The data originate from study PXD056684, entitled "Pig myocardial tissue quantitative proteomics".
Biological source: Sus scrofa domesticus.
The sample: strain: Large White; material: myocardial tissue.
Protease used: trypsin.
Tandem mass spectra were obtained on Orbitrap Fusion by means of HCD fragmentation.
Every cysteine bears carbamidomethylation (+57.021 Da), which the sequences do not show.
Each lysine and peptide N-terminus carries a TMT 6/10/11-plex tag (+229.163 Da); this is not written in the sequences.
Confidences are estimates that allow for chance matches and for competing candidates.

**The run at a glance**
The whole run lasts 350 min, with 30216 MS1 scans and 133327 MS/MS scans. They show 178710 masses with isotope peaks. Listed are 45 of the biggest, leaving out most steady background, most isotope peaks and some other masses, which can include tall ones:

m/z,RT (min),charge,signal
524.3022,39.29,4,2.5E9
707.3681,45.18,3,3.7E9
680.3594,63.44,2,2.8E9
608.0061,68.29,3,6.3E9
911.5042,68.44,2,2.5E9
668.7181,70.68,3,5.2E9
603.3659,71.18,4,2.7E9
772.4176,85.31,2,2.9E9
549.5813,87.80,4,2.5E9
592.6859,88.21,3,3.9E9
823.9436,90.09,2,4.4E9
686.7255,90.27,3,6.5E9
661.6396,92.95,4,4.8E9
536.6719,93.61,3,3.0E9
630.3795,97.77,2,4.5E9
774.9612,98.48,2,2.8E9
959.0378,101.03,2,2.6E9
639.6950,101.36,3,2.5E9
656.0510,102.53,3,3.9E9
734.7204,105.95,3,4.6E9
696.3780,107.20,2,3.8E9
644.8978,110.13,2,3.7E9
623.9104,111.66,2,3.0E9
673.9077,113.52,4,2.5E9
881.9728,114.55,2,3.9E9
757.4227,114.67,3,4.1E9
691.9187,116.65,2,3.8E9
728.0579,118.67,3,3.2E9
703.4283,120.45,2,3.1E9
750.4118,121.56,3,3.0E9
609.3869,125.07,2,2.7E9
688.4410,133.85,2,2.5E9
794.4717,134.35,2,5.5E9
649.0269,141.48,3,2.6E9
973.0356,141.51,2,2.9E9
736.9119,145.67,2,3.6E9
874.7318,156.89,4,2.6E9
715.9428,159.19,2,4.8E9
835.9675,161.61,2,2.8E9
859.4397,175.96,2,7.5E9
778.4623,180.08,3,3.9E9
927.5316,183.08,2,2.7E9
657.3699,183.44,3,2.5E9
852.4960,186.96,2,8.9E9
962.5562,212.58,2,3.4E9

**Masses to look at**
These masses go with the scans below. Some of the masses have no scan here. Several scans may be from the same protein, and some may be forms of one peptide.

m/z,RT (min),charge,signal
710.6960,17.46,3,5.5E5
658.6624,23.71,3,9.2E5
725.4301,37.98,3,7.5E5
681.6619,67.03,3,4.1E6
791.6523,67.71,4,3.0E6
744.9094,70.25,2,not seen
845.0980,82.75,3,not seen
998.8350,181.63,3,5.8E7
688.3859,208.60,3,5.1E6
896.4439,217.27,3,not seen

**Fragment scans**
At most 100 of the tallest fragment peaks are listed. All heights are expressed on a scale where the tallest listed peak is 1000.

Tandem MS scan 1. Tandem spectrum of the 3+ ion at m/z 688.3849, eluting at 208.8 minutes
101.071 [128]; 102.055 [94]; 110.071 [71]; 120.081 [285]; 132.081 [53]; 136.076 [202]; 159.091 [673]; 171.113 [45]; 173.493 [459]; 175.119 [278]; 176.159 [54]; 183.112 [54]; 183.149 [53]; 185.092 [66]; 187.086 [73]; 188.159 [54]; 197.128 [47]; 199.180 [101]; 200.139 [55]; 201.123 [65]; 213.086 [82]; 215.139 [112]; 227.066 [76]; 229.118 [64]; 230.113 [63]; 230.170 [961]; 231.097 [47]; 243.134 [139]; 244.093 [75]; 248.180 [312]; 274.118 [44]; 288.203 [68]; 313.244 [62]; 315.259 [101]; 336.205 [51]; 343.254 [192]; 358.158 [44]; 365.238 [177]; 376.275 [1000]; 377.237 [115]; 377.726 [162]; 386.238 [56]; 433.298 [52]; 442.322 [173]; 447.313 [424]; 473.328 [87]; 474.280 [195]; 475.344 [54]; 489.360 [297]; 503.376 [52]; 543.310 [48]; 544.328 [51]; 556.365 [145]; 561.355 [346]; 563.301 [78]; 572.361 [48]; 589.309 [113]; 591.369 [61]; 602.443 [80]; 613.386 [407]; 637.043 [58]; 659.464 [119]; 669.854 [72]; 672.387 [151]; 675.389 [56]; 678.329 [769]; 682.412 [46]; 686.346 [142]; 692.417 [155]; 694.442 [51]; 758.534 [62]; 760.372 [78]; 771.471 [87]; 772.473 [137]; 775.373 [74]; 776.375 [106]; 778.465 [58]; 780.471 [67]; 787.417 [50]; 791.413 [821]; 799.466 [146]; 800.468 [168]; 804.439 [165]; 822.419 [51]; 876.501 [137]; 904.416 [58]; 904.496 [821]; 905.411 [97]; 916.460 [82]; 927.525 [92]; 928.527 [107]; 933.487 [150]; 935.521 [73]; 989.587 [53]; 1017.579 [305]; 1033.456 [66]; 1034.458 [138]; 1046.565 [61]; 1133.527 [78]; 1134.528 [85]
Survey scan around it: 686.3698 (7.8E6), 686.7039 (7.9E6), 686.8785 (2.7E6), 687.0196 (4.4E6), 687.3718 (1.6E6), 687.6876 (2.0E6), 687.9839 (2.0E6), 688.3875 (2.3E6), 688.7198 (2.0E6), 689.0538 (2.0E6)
Identified fragments:
- y1+, 376.275
- y2+, 447.313
- y3+, 561.355
- y5+, 804.439
- y6+, 933.487
- y7+, 1046.565
- b1+, 377.237
- b3+, 563.301
- b4+, 678.329
- b5+, 791.413
- b6+, 904.496
- b7+, 1017.579
- y3-NH3+, 544.328
- y4-NH3+, 672.387
- y5-NH3+, 787.417
- y6-NH3+, 916.460
- a7+, 989.587
- internal EDL, 358.158
- Imm-Q, 101.071
- Imm-E, 102.055
- Imm-F, 120.081
- intact tag, 230.170
Interpretation: FGEDLLLLEDQNAK, 99%
Source protein: Myosin-9 (A0A480TAH1)
Likely interfering peptide: FTITPSTTQVVGILK/3 at m/z 688.42, with y2+ 489.360, b3+ 591.369, y3+ 602.443, y4+ 659.464, b4+ 692.417, y5+ 758.534, b6+ 876.501

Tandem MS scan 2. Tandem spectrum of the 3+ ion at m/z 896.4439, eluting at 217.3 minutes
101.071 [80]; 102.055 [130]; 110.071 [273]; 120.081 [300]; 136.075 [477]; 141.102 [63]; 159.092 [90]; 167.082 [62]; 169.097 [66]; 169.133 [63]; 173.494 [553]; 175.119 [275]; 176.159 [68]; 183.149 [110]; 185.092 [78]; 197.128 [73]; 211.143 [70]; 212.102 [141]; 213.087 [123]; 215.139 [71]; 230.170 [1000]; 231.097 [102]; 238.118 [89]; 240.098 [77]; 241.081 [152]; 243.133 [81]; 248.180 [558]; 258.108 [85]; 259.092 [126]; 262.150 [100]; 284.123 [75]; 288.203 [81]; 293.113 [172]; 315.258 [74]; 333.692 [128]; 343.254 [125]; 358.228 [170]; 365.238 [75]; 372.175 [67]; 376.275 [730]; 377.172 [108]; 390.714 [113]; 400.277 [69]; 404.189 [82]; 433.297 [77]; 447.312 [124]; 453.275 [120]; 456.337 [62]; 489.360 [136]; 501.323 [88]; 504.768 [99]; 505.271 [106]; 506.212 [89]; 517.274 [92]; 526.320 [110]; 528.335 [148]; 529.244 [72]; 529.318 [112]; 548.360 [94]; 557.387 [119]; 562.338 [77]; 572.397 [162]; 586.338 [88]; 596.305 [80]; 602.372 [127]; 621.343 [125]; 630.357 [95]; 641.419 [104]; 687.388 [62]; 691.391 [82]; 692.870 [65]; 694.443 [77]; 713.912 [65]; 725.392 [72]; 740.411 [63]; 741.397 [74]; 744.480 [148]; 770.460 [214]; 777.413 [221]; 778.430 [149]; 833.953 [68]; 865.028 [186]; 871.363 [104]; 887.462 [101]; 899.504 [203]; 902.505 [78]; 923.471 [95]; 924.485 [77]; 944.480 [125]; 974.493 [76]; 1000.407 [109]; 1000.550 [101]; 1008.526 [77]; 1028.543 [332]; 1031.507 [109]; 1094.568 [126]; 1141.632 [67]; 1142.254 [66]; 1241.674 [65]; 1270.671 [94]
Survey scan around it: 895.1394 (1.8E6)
Identified fragments:
- y1+, 175.119
- y3+, 404.189
- y4+, 517.274
- y5+, 630.357
- y8+, 944.480
- y9+, 1031.507
- b1+, 343.254
- b2+, 400.277
- b3+, 528.335
- b4+, 641.419
- b5+, 770.460
- b6+, 899.504
- b7+, 1028.543
- b8+, 1141.632
- b9+, 1270.671
- y6-H2O+, 741.397
- a1+, 315.258
- a7+, 1000.550
- Imm-Q, 101.071
- Imm-E, 102.055
- intact tag, 230.170
Interpretation: LGQLEEELEEEQSNAELLNDR, 99%
Source protein: Myosin-9 (A0A480TAH1)
Likely interfering peptide: DLQTEASLDSVLCYDPVTAK/3 at m/z 895.14, with y1+ 376.275, y2+ 447.312, y3+ 548.360, b3+ 586.338, b4+ 687.388, y5+ 744.480, b6+ 887.462, b7+ 974.493

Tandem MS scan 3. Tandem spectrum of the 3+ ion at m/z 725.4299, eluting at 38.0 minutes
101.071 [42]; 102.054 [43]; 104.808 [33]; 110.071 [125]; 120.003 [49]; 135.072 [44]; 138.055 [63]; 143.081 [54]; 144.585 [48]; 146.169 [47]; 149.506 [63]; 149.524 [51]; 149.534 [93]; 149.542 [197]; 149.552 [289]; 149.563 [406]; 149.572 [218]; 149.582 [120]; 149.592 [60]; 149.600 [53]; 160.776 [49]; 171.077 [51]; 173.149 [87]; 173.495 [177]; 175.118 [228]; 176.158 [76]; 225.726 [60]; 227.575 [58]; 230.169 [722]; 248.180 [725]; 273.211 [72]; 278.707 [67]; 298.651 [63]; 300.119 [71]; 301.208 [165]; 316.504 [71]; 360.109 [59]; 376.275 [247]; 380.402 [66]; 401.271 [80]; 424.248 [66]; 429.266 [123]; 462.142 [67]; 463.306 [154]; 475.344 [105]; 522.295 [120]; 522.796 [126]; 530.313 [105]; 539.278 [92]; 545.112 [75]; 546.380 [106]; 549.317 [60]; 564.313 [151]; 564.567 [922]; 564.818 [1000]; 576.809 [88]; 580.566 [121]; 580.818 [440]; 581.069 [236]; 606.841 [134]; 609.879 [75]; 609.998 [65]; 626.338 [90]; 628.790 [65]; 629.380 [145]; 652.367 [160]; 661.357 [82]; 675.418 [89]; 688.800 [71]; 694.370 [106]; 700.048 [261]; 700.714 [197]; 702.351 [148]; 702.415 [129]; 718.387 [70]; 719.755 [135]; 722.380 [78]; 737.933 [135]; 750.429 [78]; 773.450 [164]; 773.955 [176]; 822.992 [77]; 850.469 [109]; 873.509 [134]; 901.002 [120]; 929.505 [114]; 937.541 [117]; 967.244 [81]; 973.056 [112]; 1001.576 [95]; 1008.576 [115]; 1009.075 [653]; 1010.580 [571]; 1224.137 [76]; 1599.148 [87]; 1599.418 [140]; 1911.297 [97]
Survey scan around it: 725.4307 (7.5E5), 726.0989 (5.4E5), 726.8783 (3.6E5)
Identified fragments:
- y1+, 376.275
- y2+, 475.344
- y3+, 546.380
- y4+, 675.418
- y7++, 609.879
- y9++, 702.415
- y10++, 737.933
- y11++, 773.450
- y12++, 822.992
- y13++, 873.509
- y14++, 937.541
- b1+, 301.208
- b2+, 429.266
- b3+, 530.313
- b4+, 629.380
- b11++, 750.429
- b13++, 850.469
- a1+, 273.211
- a2+, 401.271
- prec-NH3+++, 719.755
- Imm-Q, 101.071
- Imm-E, 102.054
- intact tag, 230.169
- y11++ 13C, 773.955
Interpretation: AQTVAAGQGKEEAVK, 99%
Source protein: Myosin-9 (A0A480TAH1)

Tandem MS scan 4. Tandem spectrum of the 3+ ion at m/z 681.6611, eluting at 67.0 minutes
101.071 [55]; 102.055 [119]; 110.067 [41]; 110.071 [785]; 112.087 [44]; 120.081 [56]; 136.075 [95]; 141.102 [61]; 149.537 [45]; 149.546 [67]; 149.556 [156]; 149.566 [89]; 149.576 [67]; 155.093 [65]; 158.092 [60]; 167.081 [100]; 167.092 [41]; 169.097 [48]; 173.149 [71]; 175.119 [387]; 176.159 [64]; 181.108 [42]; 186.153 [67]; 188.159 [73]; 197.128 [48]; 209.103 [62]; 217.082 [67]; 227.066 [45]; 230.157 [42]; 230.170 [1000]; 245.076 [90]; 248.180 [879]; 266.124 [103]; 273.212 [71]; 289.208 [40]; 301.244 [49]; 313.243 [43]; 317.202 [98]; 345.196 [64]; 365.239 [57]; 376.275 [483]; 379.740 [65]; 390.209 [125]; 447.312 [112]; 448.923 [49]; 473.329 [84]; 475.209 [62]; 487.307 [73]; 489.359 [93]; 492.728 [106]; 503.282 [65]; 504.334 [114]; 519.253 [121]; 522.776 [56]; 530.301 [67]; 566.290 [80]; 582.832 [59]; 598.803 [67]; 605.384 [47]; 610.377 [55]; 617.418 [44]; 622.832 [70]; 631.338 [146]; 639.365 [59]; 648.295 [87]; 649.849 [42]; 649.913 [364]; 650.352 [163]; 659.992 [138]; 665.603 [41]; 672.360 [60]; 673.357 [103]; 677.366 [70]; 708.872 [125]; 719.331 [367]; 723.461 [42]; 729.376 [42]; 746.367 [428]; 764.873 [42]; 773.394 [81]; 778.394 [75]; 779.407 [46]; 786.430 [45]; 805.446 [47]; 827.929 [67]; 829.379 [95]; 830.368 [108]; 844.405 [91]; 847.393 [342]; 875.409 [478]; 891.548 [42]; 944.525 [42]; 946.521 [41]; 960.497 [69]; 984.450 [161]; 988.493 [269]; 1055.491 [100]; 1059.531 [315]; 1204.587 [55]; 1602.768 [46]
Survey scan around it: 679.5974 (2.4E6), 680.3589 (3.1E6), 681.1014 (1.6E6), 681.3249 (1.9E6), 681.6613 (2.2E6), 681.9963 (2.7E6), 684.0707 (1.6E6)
Identified fragments:
- y1+, 175.119
- y4+, 390.209
- y5+, 519.253
- y6+, 648.295
- y7+, 719.331
- y8+, 847.393
- y9+, 984.450
- y9++, 492.728
- y10+, 1055.491
- b1+, 317.202
- b2+, 503.282
- b3+, 631.338
- b4+, 746.367
- b5+, 875.409
- b6+, 988.493
- b7+, 1059.531
- b8++, 598.803
- y1-NH3+, 158.092
- y8-H2O+, 829.379
- y8-NH3+, 830.368
- a1+, 289.208
- a6+, 960.497
- Imm-Q, 101.071
- Imm-E, 102.055
- Imm-H, 110.071
- Imm-R-NH3, 112.087
- intact tag, 230.170
Interpretation: SWQDELAHQAEEGSAR, 99%
Source protein: Metadherin (A0A8D0T7B9)

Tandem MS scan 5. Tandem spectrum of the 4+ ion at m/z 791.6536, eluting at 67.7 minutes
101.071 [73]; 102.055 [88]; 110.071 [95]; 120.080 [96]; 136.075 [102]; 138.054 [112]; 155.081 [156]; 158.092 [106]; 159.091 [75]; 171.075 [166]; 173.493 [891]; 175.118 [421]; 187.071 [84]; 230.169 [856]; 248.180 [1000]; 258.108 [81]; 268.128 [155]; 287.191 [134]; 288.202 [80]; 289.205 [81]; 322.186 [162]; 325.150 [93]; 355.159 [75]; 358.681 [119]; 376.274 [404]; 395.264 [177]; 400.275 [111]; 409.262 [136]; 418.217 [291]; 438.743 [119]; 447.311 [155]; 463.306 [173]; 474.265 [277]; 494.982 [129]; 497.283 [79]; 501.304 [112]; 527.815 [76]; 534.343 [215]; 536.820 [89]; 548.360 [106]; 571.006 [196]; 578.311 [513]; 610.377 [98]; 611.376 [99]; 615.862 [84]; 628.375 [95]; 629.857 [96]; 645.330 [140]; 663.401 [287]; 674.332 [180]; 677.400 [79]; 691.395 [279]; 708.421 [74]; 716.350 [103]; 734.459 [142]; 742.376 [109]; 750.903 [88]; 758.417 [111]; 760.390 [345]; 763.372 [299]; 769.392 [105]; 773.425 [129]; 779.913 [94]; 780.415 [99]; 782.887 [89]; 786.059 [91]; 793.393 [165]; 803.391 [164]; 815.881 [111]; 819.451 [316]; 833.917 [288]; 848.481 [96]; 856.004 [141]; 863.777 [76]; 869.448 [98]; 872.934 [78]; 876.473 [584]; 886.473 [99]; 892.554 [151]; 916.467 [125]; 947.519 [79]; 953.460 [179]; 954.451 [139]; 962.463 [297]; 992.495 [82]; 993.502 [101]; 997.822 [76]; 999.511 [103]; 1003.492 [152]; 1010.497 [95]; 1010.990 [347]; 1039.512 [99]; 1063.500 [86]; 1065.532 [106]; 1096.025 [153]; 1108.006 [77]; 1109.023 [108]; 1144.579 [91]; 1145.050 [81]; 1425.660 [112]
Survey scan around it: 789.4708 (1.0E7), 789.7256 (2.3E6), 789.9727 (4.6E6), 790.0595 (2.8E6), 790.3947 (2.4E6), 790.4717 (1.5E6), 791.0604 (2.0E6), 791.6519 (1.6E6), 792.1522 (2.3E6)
Identified fragments:
- y1+, 175.118
- y3+, 418.217
- y6+, 947.519
- y6++, 474.265
- y13++, 803.391
- b3++, 409.262
- b5++, 501.304
- b6++, 536.820
- b7++, 629.857
- b10++, 779.913
- y1-NH3+, 158.092
- b6-H2O++, 527.815
- Imm-Q, 101.071
- Imm-E, 102.055
- Imm-W, 159.091
- intact tag, 230.169
- b10++ 13C, 780.415
Interpretation: KTEPSAWGQDTGEANAN[Deamidated]GKDWGR, 70%
Source protein: Metadherin (A0A8D0T7B9), if the peptide is right

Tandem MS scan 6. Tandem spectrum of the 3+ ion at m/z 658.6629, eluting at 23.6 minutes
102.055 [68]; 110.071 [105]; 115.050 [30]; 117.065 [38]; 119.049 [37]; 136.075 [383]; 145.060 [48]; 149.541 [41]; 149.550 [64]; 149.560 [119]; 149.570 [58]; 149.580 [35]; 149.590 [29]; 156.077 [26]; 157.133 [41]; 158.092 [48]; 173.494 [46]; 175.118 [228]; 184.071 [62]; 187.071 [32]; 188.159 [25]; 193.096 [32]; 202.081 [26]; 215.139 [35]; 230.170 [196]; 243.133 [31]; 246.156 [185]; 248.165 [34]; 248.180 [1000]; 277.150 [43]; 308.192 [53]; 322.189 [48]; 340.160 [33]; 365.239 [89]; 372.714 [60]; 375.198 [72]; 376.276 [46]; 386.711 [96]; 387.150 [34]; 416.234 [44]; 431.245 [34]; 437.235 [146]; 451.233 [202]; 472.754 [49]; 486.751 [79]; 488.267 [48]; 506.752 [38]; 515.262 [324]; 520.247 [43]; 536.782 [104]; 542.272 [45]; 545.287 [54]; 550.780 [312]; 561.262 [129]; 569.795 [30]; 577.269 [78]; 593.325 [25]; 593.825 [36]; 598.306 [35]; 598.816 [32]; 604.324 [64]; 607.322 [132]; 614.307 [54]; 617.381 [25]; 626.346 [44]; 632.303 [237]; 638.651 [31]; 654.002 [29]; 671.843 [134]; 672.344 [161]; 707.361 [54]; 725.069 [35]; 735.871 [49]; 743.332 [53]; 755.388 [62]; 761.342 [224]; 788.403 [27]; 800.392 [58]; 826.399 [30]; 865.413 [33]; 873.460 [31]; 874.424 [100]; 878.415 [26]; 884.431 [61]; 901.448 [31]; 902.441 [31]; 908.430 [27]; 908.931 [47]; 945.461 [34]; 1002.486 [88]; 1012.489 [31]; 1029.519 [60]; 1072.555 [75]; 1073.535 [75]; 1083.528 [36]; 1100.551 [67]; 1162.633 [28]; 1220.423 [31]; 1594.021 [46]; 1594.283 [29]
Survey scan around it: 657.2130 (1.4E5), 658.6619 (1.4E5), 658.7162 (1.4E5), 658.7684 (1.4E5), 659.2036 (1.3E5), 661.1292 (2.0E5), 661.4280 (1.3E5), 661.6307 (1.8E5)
Identified fragments:
- y1+, 175.118
- y2+, 246.156
- y3+, 375.198
- y5+, 561.262
- y6+, 632.303
- y7+, 761.342
- y8+, 874.424
- y9+, 945.461
- y10+, 1002.486
- b3++, 322.189
- b4++, 386.711
- b5+, 901.448
- b5++, 451.233
- b6++, 486.751
- b7+, 1029.519
- b7++, 515.262
- b8+, 1100.551
- b8++, 550.780
- b9++, 607.322
- b10++, 671.843
- b11++, 707.361
- b12++, 735.871
- b13++, 800.392
- y1-NH3+, 158.092
- y7-H2O+, 743.332
- b3-NH3+, 626.346
- b4-NH3+, 755.388
- b5-NH3+, 884.431
- b7-NH3+, 1012.489
- b7-NH3++, 506.752
- b8-NH3+, 1083.528
- b8-NH3++, 542.272
- a5+, 873.460
- a8+, 1072.555
- internal GE, 187.071
- internal LE-CO, 215.139
- internal LE, 243.133
- internal QEE, 387.150
- Imm-E, 102.055
- intact tag, 230.170
- b10++ 13C, 672.344
Interpretation: RQEEEAGALEAGEEAR, 99%
Source protein: Myosin-9 (A0A480TAH1)

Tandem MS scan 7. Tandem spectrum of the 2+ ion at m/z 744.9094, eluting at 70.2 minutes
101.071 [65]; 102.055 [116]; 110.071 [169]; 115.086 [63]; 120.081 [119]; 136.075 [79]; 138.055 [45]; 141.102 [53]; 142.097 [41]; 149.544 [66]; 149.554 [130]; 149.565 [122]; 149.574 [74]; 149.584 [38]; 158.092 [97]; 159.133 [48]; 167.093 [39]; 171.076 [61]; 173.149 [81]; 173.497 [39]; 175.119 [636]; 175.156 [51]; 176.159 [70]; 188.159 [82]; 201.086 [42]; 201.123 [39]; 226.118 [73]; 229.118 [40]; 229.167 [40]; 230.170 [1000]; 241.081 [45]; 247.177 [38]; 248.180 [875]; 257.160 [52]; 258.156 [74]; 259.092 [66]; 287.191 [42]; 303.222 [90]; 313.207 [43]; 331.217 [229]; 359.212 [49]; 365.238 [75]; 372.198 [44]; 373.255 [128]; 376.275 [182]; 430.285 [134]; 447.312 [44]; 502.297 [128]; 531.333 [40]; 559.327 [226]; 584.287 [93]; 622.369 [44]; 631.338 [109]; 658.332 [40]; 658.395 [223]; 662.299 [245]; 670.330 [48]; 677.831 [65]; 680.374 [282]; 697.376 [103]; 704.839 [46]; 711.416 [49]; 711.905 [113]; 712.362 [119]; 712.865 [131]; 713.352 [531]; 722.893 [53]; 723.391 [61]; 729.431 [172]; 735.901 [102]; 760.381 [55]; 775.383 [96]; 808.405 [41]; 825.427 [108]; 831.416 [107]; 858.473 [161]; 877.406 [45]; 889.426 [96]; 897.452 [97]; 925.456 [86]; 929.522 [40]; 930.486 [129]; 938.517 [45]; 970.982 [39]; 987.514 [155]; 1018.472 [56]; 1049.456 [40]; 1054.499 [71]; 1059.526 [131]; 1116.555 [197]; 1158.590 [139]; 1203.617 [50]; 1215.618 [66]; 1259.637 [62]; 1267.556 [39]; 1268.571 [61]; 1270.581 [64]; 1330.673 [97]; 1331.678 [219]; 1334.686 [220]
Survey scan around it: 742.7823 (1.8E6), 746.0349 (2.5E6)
Identified fragments:
- y1+, 175.119
- y3+, 373.255
- y4+, 502.297
- y5+, 631.338
- y6+, 760.381
- y7+, 831.416
- y8+, 930.486
- y9+, 1059.526
- y10+, 1158.590
- b1+, 331.217
- b2+, 430.285
- b3+, 559.327
- b4+, 658.395
- b5+, 729.431
- b6+, 858.473
- b7+, 987.514
- b8+, 1116.555
- b9+, 1215.618
- y1-NH3+, 158.092
- y2-NH3+, 257.160
- b5-H2O+, 711.416
- a1+, 303.222
- a3+, 531.333
- prec-H2O++, 735.901
- Imm-E, 102.055
- intact tag, 230.170
Interpretation: TVEVAEEEVVR, 99%
Source protein: Metadherin (A0A8D0T7B9)

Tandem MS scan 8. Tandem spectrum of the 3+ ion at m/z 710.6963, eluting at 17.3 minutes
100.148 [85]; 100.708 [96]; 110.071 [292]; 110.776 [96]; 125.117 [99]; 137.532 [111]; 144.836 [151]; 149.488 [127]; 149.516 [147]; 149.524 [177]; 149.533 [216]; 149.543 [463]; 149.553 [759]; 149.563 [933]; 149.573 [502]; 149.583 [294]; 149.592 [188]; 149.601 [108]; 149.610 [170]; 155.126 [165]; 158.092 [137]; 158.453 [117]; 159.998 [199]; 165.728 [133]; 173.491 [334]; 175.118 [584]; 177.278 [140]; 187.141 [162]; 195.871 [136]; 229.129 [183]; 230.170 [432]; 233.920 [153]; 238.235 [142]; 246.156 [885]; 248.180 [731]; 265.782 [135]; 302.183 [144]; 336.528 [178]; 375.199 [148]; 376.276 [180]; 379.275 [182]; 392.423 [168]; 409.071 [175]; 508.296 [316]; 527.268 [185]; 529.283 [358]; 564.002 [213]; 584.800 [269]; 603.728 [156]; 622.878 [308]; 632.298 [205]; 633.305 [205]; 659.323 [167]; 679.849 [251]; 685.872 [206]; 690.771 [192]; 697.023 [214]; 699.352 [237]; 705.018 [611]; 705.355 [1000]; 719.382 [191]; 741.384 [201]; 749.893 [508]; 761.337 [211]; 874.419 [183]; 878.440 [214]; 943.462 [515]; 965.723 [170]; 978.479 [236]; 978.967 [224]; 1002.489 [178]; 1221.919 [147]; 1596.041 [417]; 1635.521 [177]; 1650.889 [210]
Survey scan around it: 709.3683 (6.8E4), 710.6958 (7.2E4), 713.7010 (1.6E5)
Compared with scan 6, the neutral mass is about 156.10 Da heavier. Shared peaks include scan 6's y1+, y2+, y3+, y6+, y7+, y8+ and y10+. Moved by the same mass, divided by the ion's charge: scan 6's b5++ to 529.283 (b6++ here), b10++ to 749.893 (b11++ here), b13++ to 878.440 (b14++ here).
Identified fragments:
- y1+, 175.118
- y2+, 246.156
- y3+, 375.199
- y6+, 632.298
- y7+, 761.337
- y8+, 874.419
- y10+, 1002.489
- b6++, 529.283
- b11++, 749.893
- b14++, 878.440
- b16++, 978.479
- y1-NH3+, 158.092
- y2-NH3+, 229.129
- b8-NH3++, 584.800
- b11-NH3++, 741.384
- prec-NH3+++, 705.018
- intact tag, 230.170
- prec-NH3+++ 13C, 705.355
Interpretation: RRQEEEAGALEAGEEAR, 99%
Source protein: Myosin-9 (A0A480TAH1)

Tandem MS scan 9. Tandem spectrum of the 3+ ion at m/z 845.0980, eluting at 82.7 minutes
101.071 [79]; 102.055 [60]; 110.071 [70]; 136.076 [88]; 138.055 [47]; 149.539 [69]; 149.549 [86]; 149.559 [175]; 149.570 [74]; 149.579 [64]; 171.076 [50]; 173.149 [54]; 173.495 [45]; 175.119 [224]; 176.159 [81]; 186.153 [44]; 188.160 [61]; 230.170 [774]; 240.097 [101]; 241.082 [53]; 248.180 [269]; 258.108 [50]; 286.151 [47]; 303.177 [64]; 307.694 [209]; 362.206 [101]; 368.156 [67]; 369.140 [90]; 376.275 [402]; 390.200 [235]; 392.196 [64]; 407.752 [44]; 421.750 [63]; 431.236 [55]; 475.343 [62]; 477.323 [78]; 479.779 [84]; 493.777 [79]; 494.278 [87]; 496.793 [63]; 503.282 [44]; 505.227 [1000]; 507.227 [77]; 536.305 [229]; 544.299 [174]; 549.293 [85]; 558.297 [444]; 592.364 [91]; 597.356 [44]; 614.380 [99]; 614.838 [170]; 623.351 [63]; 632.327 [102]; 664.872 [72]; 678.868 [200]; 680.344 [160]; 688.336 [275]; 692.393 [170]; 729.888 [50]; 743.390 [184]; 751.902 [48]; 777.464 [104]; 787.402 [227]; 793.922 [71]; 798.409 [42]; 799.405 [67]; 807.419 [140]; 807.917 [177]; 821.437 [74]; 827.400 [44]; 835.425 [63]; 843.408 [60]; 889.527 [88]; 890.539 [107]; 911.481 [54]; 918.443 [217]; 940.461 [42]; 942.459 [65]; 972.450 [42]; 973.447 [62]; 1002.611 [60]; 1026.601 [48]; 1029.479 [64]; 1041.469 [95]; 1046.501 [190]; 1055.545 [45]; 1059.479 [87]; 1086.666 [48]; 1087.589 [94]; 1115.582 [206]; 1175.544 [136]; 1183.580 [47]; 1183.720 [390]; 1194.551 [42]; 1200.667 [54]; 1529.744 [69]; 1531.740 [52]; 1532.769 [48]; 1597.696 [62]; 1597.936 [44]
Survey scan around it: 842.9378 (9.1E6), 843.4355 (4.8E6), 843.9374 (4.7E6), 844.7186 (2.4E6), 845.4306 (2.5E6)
Identified fragments:
- y1+, 175.119
- y2+, 303.177
- y3+, 431.236
- y5+, 688.336
- y6+, 787.402
- y7+, 918.443
- y8+, 1046.501
- y9+, 1175.544
- b3+, 614.380
- b3++, 307.694
- b5++, 421.750
- b7++, 493.777
- b8+, 1115.582
- b8++, 558.297
- b9++, 614.838
- b10++, 678.868
- b11++, 743.390
- b12++, 807.419
- y2-NH3+, 286.151
- y8-NH3+, 1029.479
- b3-NH3+, 597.356
- b8-H2O++, 549.293
- b12-H2O++, 798.409
- a8+, 1087.589
- Imm-Q, 101.071
- Imm-E, 102.055
- intact tag, 230.170
- b7++ 13C, 494.278
- b12++ 13C, 807.917
Interpretation: RLDVEGSELQEQMVEQQQR as its M+2 isotope, 99%
Source protein: Myosin-9 (A0A480TAH1)

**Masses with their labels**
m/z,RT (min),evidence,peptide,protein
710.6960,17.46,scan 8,RRQEEEAGALEAGEEAR,Myosin-9 (A0A480TAH1)
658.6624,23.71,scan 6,RQEEEAGALEAGEEAR,Myosin-9 (A0A480TAH1)
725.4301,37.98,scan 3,AQTVAAGQGKEEAVK,Myosin-9 (A0A480TAH1)
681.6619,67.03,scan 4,SWQDELAHQAEEGSAR,Metadherin (A0A8D0T7B9)
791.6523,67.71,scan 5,KTEPSAWGQDTGEANAN[Deamidated]GKDWGR (uncertain),"Metadherin (A0A8D0T7B9), if the peptide is right"
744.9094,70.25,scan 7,TVEVAEEEVVR,Metadherin (A0A8D0T7B9)
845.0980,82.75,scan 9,RLDVEGSELQEQMVEQQQR as its M+2 isotope,Myosin-9 (A0A480TAH1)
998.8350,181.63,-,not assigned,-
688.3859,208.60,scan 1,FGEDLLLLEDQNAK,Myosin-9 (A0A480TAH1)
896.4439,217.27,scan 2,LGQLEEELEEEQSNAELLNDR,Myosin-9 (A0A480TAH1)

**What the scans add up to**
- Scans 1, 2, 3, 6, 8 and 9: 6 peptides of Myosin-9 (A0A480TAH1). These scans cover residues 976-989, 1052-1070, 1371-1387, 1624-1638 and 1731-1751 of its 1974 residues.
- Scans 4 and 7: 2 peptides of Metadherin (A0A8D0T7B9). These scans cover residues 5-20 and 132-142 of its 613 residues. Scan 5 may belong here too.